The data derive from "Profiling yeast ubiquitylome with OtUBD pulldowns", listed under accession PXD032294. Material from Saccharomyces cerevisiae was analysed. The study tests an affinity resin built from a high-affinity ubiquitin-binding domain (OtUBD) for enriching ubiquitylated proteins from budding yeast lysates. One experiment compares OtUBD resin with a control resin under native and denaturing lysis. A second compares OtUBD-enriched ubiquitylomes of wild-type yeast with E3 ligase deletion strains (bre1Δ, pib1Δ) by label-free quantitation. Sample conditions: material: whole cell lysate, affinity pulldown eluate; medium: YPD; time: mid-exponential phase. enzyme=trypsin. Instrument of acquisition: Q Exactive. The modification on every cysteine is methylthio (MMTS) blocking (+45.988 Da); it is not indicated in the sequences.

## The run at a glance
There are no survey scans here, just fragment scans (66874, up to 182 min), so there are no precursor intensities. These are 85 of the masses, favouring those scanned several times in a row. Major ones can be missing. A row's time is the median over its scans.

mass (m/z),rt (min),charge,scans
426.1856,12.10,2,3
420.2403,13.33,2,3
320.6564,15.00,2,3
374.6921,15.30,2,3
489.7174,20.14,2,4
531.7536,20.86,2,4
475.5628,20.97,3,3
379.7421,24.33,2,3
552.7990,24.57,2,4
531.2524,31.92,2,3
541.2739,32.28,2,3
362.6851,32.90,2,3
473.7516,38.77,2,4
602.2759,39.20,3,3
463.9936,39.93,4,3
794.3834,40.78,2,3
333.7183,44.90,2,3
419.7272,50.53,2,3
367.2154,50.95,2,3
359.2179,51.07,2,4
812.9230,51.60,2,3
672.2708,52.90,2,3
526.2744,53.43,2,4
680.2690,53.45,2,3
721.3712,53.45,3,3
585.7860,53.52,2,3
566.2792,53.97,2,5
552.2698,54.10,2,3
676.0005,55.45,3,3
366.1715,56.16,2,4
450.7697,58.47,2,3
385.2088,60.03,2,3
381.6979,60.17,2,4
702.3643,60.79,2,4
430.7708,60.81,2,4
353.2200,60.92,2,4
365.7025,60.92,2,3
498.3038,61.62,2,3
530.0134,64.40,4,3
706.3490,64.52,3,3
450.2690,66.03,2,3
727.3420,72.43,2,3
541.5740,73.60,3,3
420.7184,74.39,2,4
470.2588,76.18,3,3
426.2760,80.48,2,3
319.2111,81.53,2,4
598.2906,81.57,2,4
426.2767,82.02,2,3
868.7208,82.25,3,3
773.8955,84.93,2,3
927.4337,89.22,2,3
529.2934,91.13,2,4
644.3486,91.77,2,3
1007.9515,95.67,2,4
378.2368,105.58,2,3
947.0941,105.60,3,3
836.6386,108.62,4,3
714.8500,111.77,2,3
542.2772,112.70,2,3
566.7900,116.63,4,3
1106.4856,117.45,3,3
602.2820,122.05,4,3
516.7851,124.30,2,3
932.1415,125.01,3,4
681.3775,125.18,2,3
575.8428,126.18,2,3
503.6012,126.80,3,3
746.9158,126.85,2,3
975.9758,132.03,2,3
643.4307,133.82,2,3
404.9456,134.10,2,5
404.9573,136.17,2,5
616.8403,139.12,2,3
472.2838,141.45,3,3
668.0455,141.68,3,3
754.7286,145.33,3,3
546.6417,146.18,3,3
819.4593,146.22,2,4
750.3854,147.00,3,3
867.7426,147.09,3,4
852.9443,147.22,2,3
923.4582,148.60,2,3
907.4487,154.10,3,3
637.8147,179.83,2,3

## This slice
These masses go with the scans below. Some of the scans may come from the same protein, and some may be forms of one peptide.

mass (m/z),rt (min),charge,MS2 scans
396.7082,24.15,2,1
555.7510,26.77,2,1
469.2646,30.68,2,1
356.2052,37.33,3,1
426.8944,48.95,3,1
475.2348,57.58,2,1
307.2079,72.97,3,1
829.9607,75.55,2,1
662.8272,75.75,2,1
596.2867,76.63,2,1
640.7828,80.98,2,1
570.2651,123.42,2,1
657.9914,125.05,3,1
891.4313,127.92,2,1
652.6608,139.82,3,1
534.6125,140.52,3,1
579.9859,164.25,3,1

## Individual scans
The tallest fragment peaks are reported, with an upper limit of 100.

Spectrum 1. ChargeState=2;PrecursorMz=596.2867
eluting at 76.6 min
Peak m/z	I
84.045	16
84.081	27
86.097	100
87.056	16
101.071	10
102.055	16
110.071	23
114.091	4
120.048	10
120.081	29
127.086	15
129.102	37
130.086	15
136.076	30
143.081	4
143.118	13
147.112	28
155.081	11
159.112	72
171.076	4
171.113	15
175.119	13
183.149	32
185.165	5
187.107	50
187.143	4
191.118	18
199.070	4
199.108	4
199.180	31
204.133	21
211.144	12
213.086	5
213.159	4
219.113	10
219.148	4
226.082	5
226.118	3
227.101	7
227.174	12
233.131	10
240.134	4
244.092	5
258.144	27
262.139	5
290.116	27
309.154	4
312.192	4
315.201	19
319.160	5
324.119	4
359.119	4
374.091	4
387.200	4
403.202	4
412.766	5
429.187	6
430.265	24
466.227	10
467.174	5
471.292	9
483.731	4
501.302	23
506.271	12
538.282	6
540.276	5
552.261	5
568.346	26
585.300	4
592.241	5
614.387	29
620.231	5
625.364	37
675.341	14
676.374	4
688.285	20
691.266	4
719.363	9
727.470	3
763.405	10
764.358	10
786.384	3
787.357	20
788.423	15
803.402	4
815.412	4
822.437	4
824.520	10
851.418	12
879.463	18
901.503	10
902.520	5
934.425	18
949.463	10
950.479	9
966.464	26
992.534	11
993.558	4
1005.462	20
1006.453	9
First choice: SVAFVSCHPAK
Assignment confidence: 99%
Source protein: Uncharacterized protein YOL098C (YOL098C, Q12496)
Fragment ions:
147.11,y1 +K
315.20,y3 +PA
688.29,y6 +SCH
787.36,y7 +V
934.43,y8 +F
1005.46,y9 +A
187.11,b2 +SV
258.14,b3 +A
129.10,y1-18
130.09,y1-17
240.13,b3-18
387.20,b4-18
159.11,a2
374.09,int SCH
84.08,imm. K-17
110.07,imm. H
120.08,imm. F
Probable co-eluting peptide: AAM[+15.9949]LYGPPGIGK [z=2] - b2 143.08, y2 204.13, b3 290.12, b4 403.20, y5 471.29, y6 568.35, y7 625.36, y8 788.42

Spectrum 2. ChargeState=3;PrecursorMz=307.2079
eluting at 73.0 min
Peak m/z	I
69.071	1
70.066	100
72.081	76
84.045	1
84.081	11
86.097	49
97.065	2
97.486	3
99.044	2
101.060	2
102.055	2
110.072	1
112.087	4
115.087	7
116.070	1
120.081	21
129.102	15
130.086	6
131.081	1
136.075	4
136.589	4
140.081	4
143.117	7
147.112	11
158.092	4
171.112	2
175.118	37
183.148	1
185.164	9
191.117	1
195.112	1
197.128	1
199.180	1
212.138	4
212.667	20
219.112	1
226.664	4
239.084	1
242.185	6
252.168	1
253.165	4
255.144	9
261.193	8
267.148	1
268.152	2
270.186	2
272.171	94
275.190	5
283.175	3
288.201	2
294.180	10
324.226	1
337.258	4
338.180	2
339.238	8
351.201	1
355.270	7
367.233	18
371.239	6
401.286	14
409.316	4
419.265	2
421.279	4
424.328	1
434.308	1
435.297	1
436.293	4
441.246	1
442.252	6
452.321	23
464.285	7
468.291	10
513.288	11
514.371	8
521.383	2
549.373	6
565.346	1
First choice: LKIPPVPR
Assignment confidence: 99%
Source protein: Uncharacterized protein YOL098C (YOL098C, Q12496)
Fragment ions:
175.12,y1 +R
272.17,y2 +P
136.59,y2^2
371.24,y3 +V
468.29,y4 +P
565.35,y5 +P
283.18,y5^2
242.19,b2 +LK
355.27,b3 +I
452.32,b4 +P
226.66,b4^2
549.37,b5 +P
275.19,b5^2
158.09,y1-17
255.14,y2-17
337.26,b3-18
434.31,b4-18
435.30,b4-17
424.33,a4
195.11,int PP
197.13,int PV
294.18,int PPV
339.24,int KIP
436.29,int KIPP
70.07,imm. P
72.08,imm. V
84.08,imm. K-17
86.10,imm. L/I
112.09,imm. R-17

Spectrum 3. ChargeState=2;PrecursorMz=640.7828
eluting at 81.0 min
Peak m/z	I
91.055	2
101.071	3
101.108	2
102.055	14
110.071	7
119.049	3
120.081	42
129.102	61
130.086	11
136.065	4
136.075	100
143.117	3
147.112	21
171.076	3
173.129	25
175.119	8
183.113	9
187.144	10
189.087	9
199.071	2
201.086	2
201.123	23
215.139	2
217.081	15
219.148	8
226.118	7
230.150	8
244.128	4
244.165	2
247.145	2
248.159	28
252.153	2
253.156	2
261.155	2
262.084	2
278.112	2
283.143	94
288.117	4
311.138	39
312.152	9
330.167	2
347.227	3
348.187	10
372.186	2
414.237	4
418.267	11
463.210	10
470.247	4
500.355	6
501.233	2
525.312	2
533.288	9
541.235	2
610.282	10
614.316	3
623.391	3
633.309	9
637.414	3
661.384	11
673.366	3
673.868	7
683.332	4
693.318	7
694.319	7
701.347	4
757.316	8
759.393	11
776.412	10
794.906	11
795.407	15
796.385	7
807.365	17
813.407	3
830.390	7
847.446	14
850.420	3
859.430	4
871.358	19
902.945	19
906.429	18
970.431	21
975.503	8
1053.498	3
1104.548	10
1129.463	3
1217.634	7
First choice: YFVNM[+15.9949]FDSNK
Assignment confidence: 99%
Source protein: Uncharacterized protein YOL098C (YOL098C, Q12496)
Fragment ions:
147.11,y1 +K
261.16,y2 +N
348.19,y3 +S
463.21,y4 +D
610.28,y5 +F
757.32,y6 +M[+15.9949]
871.36,y7 +N
970.43,y8 +V
311.14,b2 +YF
129.10,y1-18
130.09,y1-17
244.13,y2-17
693.32,y6-64
807.37,y7-64
906.43,y8-64
1053.50,y9-64
283.14,a2
219.15,int FV-28
247.15,int FV
262.08,int NM[+15.9949]
101.11,imm. K
120.08,imm. F
136.08,imm. Y

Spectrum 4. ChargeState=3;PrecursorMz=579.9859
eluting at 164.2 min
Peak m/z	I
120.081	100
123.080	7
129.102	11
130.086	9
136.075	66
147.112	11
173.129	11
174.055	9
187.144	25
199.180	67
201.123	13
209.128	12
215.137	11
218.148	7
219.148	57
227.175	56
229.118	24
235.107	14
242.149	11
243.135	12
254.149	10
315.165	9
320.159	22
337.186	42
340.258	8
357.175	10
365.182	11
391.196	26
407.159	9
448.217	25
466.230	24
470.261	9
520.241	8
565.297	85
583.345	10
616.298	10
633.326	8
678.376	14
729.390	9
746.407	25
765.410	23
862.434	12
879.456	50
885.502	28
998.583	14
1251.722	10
First choice: ILLENYLNSIVEW[+3.9949]K
Assignment confidence: 90%
Source protein: Uncharacterized protein YOL098C (YOL098C, Q12496)
Fragment ions:
147.11,y1 +K
337.19,y2 +W[+3.9949]
466.23,y3 +E
565.30,y4 +V
678.38,y5 +I
765.41,y6 +S
879.46,y7 +N
227.18,b2 +IL
340.26,b3 +L
583.35,b5 +EN
746.41,b6 +Y
129.10,y1-18
130.09,y1-17
320.16,y2-17
448.22,y3-18
862.43,y7-17
199.18,a2
173.13,int SI-28
201.12,int SI
215.14,int LE-28
229.12,int VE
243.14,int LE
315.17,int LNS
357.18,int LEN
391.20,int NYL
407.16,int ENY
470.26,int LLEN
520.24,int LENY
136.08,imm. Y

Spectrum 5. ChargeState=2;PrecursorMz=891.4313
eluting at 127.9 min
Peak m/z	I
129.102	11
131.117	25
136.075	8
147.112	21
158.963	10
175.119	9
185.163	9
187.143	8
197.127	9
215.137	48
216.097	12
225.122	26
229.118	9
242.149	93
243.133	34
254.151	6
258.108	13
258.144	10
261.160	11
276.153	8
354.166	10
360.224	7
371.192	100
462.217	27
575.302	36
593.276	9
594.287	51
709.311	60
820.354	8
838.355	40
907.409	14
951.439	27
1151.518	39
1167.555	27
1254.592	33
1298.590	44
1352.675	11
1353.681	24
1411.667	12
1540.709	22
First choice: LQEIFAEIEN[+0.9840]GNFEK
Assignment confidence: 99%
Source protein: Uncharacterized protein YOL098C (YOL098C, Q12496)
Fragment ions:
147.11,y1 +K
276.15,y2 +E
594.29,y5 +GNF
709.31,y6 +N[+0.9840]
838.36,y7 +E
951.44,y8 +I
1151.52,y10 +AE
1298.59,y11 +F
1411.67,y12 +I
1540.71,y13 +E
242.15,b2 +LQ
371.19,b3 +E
129.10,y1-18
258.14,y2-18
225.12,b2-17
354.17,b3-17
215.14,int EI-28
243.13,int EI
258.11,int QE
261.16,int IF

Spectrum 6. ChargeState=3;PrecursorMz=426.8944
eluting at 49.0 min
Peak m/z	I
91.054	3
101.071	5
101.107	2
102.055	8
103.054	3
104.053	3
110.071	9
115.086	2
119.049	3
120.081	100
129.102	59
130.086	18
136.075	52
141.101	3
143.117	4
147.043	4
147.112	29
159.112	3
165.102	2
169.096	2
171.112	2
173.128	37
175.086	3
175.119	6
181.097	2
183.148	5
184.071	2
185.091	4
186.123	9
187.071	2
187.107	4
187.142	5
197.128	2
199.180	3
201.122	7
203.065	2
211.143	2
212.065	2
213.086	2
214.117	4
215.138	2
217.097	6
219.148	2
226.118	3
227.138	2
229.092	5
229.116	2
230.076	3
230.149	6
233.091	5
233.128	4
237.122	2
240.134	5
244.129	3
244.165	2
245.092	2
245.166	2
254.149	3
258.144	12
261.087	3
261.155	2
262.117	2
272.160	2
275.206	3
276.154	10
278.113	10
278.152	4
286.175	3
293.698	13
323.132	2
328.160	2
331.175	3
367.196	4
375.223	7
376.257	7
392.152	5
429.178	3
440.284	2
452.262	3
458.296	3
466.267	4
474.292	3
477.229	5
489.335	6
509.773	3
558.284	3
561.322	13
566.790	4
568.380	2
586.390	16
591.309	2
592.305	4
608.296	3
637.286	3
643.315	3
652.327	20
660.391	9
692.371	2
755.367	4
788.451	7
First choice: YNNVSDPLTKK
Assignment confidence: 99%
Source protein: Uncharacterized protein YOL098C (YOL098C, Q12496)
Fragment ions:
147.11,y1 +K
275.21,y2 +K
376.26,y3 +T
489.34,y4 +L
586.39,y5 +P
293.70,y5^2
788.45,y7 +SD
278.11,b2 +YN
392.15,b3 +N
566.79,b10^2
129.10,y1-18
130.09,y1-17
568.38,y5-18
261.09,b2-17
328.16,int NNV
440.28,int PLTK
101.11,imm. K
136.08,imm. Y

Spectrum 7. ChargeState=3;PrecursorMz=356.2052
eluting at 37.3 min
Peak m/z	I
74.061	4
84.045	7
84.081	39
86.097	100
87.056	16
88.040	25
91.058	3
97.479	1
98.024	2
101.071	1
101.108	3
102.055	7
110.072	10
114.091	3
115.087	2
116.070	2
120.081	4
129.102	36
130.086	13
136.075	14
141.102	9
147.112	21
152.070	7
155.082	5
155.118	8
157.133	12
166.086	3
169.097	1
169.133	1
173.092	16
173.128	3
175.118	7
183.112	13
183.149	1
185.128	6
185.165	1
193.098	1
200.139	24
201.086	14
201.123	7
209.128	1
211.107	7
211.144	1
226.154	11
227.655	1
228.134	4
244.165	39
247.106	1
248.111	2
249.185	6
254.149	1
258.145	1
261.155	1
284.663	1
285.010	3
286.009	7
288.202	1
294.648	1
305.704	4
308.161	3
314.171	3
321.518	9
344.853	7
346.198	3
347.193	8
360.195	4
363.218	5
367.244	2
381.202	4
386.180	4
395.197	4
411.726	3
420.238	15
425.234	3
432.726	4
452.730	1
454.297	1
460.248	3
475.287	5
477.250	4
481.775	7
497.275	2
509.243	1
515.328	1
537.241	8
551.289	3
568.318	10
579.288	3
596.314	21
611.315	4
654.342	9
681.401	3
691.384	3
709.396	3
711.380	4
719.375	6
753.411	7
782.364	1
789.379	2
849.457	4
First choice: NINDRPIPK
Assignment confidence: 99%
Source protein: Uncharacterized protein YOL098C (YOL098C, Q12496)
Fragment ions:
147.11,y1 +K
74.06,y1^2
244.17,y2 +P
454.30,y4 +PI
227.66,y4^2
305.70,y5^2 +R
363.22,y6^2 +D
420.24,y7^2 +N
228.13,b2 +NI
129.10,y1-18
130.09,y1-17
226.15,y2-18
411.73,y7-17^2
211.11,b2-17
87.06,a1
200.14,a2
367.24,int RPI
386.18,int NDR
84.08,imm. K-17
86.10,imm. L/I
88.04,imm. D
101.11,imm. K

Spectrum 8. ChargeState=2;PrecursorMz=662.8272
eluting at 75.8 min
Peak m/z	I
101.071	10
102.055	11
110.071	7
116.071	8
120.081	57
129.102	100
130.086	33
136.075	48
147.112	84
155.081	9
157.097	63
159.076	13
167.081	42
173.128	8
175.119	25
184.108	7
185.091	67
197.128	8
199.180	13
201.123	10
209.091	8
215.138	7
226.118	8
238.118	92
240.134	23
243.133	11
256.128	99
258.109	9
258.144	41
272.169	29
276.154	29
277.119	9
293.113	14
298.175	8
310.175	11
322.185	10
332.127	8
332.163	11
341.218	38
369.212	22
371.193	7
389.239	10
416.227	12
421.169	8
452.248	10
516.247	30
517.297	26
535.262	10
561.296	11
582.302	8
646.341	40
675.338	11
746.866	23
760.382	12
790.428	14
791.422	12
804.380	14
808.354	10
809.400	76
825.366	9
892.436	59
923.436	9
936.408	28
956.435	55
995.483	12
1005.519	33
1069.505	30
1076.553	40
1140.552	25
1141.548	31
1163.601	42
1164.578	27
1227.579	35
First choice: PSALM[+15.9949]YEQLEK
Assignment confidence: 99%
Source protein: Uncharacterized protein YOL098C (YOL098C, Q12496)
Fragment ions:
147.11,y1 +K
276.15,y2 +E
389.24,y3 +L
517.30,y4 +Q
646.34,y5 +E
809.40,y6 +Y
956.44,y7 +M[+15.9949]
1069.51,y8 +L
535.26,y8^2
1140.55,y9 +A
1227.58,y10 +S
185.09,b2 +PS
256.13,b3 +A
369.21,b4 +L
516.25,b5 +M[+15.9949]
808.35,b7 +YE
936.41,b8 +Q
129.10,y1-18
130.09,y1-17
258.14,y2-18
892.44,y7-64
1005.52,y8-64
1076.55,y9-64
167.08,b2-18
238.12,b3-18
452.25,b5-64
157.10,a2
341.22,a4
159.08,int SA
215.14,int LE-28
243.13,int LE
258.11,int EQ
293.11,int YE
332.16,int ALM[+15.9949]
371.19,int EQL
421.17,int YEQ
101.07,imm. Q
102.06,imm. E
136.08,imm. Y
1141.55,y9 isotope

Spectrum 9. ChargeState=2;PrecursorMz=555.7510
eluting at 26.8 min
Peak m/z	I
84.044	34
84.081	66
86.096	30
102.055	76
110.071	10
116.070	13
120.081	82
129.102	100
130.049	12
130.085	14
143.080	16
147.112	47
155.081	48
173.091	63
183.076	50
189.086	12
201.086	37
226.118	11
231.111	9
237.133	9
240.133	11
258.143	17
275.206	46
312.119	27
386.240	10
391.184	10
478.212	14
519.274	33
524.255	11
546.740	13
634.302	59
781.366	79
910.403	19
First choice: EAEFDDEKK
Assignment confidence: 99%
Source protein: Uncharacterized protein YOL098C (YOL098C, Q12496)
Fragment ions:
147.11,y1 +K
275.21,y2 +K
519.27,y4 +DE
634.30,y5 +D
781.37,y6 +F
391.18,y6^2
910.40,y7 +E
201.09,b2 +EA
129.10,y1-18
130.09,y1-17
386.24,y3-18
183.08,b2-18
312.12,b3-18
102.06,a1
173.09,a2
546.74,precursor-18^2
240.13,int EK-18
258.14,int EK
84.04,imm. E-18
84.08,imm. K-17
120.08,imm. F

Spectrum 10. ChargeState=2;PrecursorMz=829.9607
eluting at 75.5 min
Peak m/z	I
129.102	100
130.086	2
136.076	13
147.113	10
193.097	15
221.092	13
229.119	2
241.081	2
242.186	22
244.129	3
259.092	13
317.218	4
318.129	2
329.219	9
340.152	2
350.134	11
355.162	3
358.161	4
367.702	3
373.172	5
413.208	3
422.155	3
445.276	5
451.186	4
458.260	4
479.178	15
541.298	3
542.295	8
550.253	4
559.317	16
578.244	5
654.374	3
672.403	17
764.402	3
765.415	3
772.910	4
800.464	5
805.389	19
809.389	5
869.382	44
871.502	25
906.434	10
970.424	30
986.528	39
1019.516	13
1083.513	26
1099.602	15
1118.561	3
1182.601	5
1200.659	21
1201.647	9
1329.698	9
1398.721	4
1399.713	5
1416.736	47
First choice: LKSETIDAQINQGLK with an M+1 precursor
Assignment confidence: 99%
Source protein: Uncharacterized protein YOL098C (YOL098C, Q12496)
Fragment ions:
147.11,y1 +K
317.22,y3 +GL
445.28,y4 +Q
800.46,y7 +QIN
871.50,y8 +A
1200.66,y11 +TID
1329.70,y12 +E
1416.74,y13 +S
772.91,y14^2 +K
242.19,b2 +LK
329.22,b3 +S
458.26,b4 +E
559.32,b5 +T
672.40,b6 +I
986.53,b9 +DAQ
1099.60,b10 +I
1398.72,b13 +NQG
129.10,y1-18
130.09,y1-17
542.30,y5-17
1399.71,y13-17
764.40,y14-17^2
541.30,b5-18
654.37,b6-18
229.12,int ID
318.13,int SET

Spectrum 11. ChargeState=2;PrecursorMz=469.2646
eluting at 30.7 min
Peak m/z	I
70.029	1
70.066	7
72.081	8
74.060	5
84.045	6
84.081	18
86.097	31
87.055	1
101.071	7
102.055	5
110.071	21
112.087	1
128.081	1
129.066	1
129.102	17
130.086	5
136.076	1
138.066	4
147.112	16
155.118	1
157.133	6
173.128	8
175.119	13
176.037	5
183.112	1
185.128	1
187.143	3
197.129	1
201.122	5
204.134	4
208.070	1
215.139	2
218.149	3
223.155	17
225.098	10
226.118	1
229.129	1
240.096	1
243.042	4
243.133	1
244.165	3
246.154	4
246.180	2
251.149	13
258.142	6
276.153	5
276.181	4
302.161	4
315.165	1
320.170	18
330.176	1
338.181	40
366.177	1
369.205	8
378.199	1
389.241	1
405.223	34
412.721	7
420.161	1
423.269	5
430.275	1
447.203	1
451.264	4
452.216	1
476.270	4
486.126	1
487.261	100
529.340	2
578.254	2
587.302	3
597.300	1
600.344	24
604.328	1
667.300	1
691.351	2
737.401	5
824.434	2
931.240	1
First choice: LSHIPQSR
Assignment confidence: 99%
Source protein: Uncharacterized protein YOL098C (YOL098C, Q12496)
Fragment ions:
175.12,y1 +R
487.26,y4 +PQS
600.34,y5 +I
737.40,y6 +H
369.21,y6^2
824.43,y7 +S
412.72,y7^2
201.12,b2 +LS
338.18,b3 +H
451.26,b4 +I
183.11,b2-18
320.17,b3-18
330.18,b6-17^2
173.13,a2
423.27,a4
223.16,int HI-28
225.10,int SH
226.12,int PQ
251.15,int HI
70.07,imm. P
84.05,imm. Q-17
86.10,imm. L/I
101.07,imm. Q
110.07,imm. H
112.09,imm. R-17

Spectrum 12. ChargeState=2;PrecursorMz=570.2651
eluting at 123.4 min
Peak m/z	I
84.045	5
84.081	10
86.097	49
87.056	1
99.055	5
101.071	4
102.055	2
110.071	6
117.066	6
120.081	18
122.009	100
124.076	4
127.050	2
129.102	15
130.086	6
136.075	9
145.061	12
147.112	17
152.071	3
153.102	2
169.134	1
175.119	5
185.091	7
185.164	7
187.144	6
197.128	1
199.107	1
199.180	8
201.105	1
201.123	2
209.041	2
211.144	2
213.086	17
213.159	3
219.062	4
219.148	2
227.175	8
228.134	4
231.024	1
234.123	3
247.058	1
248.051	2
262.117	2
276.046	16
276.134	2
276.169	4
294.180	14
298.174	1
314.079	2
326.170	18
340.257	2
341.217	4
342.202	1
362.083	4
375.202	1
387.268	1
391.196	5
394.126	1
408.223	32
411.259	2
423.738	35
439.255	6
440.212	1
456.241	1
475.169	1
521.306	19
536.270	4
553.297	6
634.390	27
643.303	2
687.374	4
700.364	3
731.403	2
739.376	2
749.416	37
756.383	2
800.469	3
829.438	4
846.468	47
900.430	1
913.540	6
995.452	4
First choice: GSCPDLINFK
Assignment confidence: 99%
Source protein: Uncharacterized protein YOL098C (YOL098C, Q12496)
Fragment ions:
147.11,y1 +K
294.18,y2 +F
408.22,y3 +N
521.31,y4 +I
634.39,y5 +L
749.42,y6 +D
846.47,y7 +P
423.74,y7^2
145.06,b2 +GS
129.10,y1-18
130.09,y1-17
276.17,y2-18
391.20,y3-17
731.40,y6-18
829.44,y7-17
127.05,b2-18
276.05,b3-18
117.07,a2
185.09,int PD-28
199.18,int LI-28
213.09,int PD
219.06,int CP-28
227.18,int LI
228.13,int IN
234.12,int NF-28
247.06,int CP
262.12,int NF
326.17,int PDL
341.22,int LIN
342.20,int DLI
362.08,int CPD
375.20,int INF
439.26,int PDLI
456.24,int DLIN
475.17,int CPDL
553.30,int PDLIN
700.36,int PDLINF
84.08,imm. K-17
86.10,imm. L/I
87.06,imm. N
120.08,imm. F

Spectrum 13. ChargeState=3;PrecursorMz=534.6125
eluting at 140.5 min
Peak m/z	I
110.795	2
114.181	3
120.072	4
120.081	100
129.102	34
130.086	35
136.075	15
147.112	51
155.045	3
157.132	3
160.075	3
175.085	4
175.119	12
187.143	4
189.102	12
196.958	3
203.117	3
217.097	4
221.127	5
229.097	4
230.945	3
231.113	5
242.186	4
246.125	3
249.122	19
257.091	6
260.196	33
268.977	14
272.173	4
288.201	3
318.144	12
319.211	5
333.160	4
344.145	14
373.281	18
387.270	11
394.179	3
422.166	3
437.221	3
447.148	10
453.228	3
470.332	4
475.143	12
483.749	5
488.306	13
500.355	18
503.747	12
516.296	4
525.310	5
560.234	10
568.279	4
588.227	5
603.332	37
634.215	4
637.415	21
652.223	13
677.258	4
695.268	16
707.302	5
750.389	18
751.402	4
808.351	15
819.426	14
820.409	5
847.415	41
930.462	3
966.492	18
First choice: IDDVYEPWNPLIK
Assignment confidence: 90%
Source protein: Uncharacterized protein YOL098C (YOL098C, Q12496)
Fragment ions:
147.11,y1 +K
260.20,y2 +I
373.28,y3 +L
187.14,y3^2
470.33,y4 +P
344.15,b3 +IDD
129.10,y1-18
130.09,y1-17
242.19,y2-18
136.08,imm. Y

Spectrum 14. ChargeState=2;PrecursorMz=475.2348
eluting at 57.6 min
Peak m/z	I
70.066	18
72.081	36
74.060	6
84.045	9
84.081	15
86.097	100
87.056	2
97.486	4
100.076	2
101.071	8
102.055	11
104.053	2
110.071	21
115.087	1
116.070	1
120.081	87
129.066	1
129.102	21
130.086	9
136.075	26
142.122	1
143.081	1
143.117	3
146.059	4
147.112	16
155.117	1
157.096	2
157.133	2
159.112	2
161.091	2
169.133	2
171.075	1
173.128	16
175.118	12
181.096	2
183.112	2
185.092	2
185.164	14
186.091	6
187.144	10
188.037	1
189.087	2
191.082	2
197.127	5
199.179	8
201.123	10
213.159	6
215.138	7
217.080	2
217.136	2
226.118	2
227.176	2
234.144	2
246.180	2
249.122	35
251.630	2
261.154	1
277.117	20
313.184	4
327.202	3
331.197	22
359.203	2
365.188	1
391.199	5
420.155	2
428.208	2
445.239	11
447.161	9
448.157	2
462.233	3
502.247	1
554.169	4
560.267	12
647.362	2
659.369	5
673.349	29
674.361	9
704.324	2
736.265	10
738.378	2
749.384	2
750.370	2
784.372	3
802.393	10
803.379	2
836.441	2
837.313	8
First choice: FEIDNPSK
Assignment confidence: 99%
Source protein: Uncharacterized protein YOL098C (YOL098C, Q12496)
Fragment ions:
147.11,y1 +K
234.14,y2 +S
331.20,y3 +P
445.24,y4 +N
560.27,y5 +D
673.35,y6 +I
802.39,y7 +E
277.12,b2 +FE
129.10,y1-18
130.09,y1-17
313.18,y3-18
428.21,y4-17
249.12,a2
157.10,int PS-28
185.09,int PS
70.07,imm. P
84.05,imm. E-18
84.08,imm. K-17
86.10,imm. L/I
87.06,imm. N
102.06,imm. E
120.08,imm. F

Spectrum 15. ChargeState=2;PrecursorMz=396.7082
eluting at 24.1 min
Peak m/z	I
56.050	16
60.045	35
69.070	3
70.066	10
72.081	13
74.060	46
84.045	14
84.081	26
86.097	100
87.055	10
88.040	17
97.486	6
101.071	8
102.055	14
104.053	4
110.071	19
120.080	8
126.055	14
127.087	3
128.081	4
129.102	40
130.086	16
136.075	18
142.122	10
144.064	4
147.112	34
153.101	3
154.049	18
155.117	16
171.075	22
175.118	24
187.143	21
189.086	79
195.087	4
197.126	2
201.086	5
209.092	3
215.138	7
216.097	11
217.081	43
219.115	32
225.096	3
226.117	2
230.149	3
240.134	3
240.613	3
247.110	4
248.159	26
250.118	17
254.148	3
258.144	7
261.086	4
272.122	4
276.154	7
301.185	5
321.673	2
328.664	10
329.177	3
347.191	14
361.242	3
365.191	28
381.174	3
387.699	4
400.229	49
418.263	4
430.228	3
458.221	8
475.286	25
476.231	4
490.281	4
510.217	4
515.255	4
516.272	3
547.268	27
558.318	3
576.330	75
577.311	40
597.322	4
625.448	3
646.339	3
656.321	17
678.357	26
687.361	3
First choice: SETGGLTK
Assignment confidence: 99%
Source protein: Uncharacterized protein YOL098C (YOL098C, Q12496)
Fragment ions:
147.11,y1 +K
248.16,y2 +T
361.24,y3 +L
418.26,y4 +G
475.29,y5 +G
576.33,y6 +T
217.08,b2 +SE
129.10,y1-18
130.09,y1-17
230.15,y2-18
558.32,y6-18
687.36,y7-18
60.05,a1
189.09,a2
387.70,precursor-18^2
216.10,int TGG
74.06,imm. T
84.05,imm. E-18
84.08,imm. K-17
86.10,imm. L/I
102.06,imm. E
Probable co-eluting peptide: M[+15.9949]VAEAEK [z=2] - b2 247.11, y2 276.15, y3 347.19, y4 476.23, y5 547.27, y6 646.34

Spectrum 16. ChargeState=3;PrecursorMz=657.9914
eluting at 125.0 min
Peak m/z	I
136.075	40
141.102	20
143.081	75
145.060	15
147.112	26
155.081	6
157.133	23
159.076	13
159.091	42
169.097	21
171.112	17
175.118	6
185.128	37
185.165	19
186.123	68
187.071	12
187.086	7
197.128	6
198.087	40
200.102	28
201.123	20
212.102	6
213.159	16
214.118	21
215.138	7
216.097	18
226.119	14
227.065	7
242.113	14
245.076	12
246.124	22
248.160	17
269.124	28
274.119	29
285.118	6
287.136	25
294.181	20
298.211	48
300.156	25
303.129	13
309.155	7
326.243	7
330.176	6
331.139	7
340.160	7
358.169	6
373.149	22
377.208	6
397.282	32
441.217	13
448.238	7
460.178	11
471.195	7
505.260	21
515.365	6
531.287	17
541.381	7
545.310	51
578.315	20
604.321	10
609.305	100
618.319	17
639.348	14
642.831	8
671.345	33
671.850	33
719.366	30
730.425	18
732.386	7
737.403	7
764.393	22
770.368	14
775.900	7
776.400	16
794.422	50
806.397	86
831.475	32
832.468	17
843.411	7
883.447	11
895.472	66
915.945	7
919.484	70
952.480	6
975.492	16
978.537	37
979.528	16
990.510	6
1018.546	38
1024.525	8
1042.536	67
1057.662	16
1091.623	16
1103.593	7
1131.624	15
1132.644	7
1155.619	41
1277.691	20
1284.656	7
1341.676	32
First choice: AAGSASWGELFTGKPAM[+15.9949]FK
Assignment confidence: 99%
Source protein: Low-affinity glucose transporter HXT3 (HXT3, P32466)
Fragment ions:
147.11,y1 +K
294.18,y2 +F
441.22,y3 +M[+15.9949]
609.31,y5 +PA
737.40,y6 +K
794.42,y7 +G
895.47,y8 +T
448.24,y8^2
1042.54,y9 +F
1155.62,y10 +L
578.32,y10^2
1284.66,y11 +E
642.83,y11^2
1341.68,y12 +G
671.35,y12^2
764.39,y13^2 +W
843.41,y15^2 +AS
143.08,b2 +AA
200.10,b3 +G
287.14,b4 +S
358.17,b5 +A
545.31,y5-64
730.43,y7-64
831.48,y8-64
978.54,y9-64
1024.53,y9-18
1091.62,y10-64
1277.69,y12-64
639.35,y12-64^2
732.39,y13-64^2
269.12,b4-18
340.16,b5-18
330.18,a5
198.09,int AGS-18
216.10,int AGS
300.16,int GEL
303.13,int GSAS
331.14,int SWG
373.15,int WGE
159.09,imm. W
671.85,y12^2 isotope

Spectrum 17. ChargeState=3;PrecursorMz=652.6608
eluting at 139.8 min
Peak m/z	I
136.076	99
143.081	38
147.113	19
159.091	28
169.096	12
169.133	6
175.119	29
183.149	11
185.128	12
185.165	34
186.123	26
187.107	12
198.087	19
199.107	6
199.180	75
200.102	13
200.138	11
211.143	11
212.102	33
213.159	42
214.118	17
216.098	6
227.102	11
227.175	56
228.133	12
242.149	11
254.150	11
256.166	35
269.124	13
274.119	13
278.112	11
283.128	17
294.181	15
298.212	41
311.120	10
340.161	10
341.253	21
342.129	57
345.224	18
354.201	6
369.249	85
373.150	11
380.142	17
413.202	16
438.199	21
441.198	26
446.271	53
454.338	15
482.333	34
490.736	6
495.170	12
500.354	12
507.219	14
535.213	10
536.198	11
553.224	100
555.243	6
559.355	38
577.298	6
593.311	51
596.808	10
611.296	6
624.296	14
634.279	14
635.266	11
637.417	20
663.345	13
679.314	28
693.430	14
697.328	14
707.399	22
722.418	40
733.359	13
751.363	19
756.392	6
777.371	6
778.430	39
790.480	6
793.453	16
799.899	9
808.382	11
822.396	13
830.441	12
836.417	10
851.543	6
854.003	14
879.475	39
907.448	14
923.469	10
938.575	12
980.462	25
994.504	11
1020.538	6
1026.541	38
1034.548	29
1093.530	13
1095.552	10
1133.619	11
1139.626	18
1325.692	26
Relative to scan 16, this peptide measures about 15.99 Da lighter. The peaks in common include scan 16's b2, b3, y1 and y2. Moved by the same mass: scan 16's y5 to 593.31, y7 to 778.43, y8 to 879.48, y9 to 1026.54, y10 to 1139.63.
First choice: AAGSASWGELFTGKPAMFK
Assignment confidence: 99%
Source protein: Low-affinity glucose transporter HXT3 (HXT3, P32466)
Fragment ions:
147.11,y1 +K
294.18,y2 +F
593.31,y5 +PAM
778.43,y7 +GK
879.48,y8 +T
1026.54,y9 +F
1139.63,y10 +L
1325.69,y12 +GE
663.35,y12^2
756.39,y13^2 +W
799.90,y14^2 +S
907.45,y17^2 +GSA
143.08,b2 +AA
200.10,b3 +G
269.12,b4-18
340.16,b5-18
159.09,imm. W

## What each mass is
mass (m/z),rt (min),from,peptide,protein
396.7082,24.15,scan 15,SETGGLTK,YOL098C
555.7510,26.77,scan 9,EAEFDDEKK,YOL098C
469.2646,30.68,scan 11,LSHIPQSR,YOL098C
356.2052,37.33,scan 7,NINDRPIPK,YOL098C
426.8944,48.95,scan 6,YNNVSDPLTKK,YOL098C
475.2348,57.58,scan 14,FEIDNPSK,YOL098C
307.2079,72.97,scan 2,LKIPPVPR,YOL098C
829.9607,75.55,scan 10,LKSETIDAQINQGLK with an M+1 precursor,YOL098C
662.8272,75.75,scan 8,PSALM[+15.9949]YEQLEK,YOL098C
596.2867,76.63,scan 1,SVAFVSCHPAK,YOL098C
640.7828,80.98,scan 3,YFVNM[+15.9949]FDSNK,YOL098C
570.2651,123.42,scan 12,GSCPDLINFK,YOL098C
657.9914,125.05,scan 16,AAGSASWGELFTGKPAM[+15.9949]FK,HXT3
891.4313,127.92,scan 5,LQEIFAEIEN[+0.9840]GNFEK,YOL098C
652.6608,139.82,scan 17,AAGSASWGELFTGKPAMFK,HXT3
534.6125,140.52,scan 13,IDDVYEPWNPLIK,YOL098C
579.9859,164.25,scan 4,ILLENYLNSIVEW[+3.9949]K,YOL098C

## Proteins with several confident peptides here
- Scans 1, 2, 3, 4, 5, 6, 7, 8, 9, 10, 11, 12, 13, 14 and 15: 15 peptides of Uncharacterized protein YOL098C (YOL098C, Q12496). These scans cover residues 182-189, 254-261, 456-466, 476-484, 496-504, 510-517, 535-545, 621-645, 676-689, 723-737, 768-780, 791-798 and 982-1002 of its 1037 residues.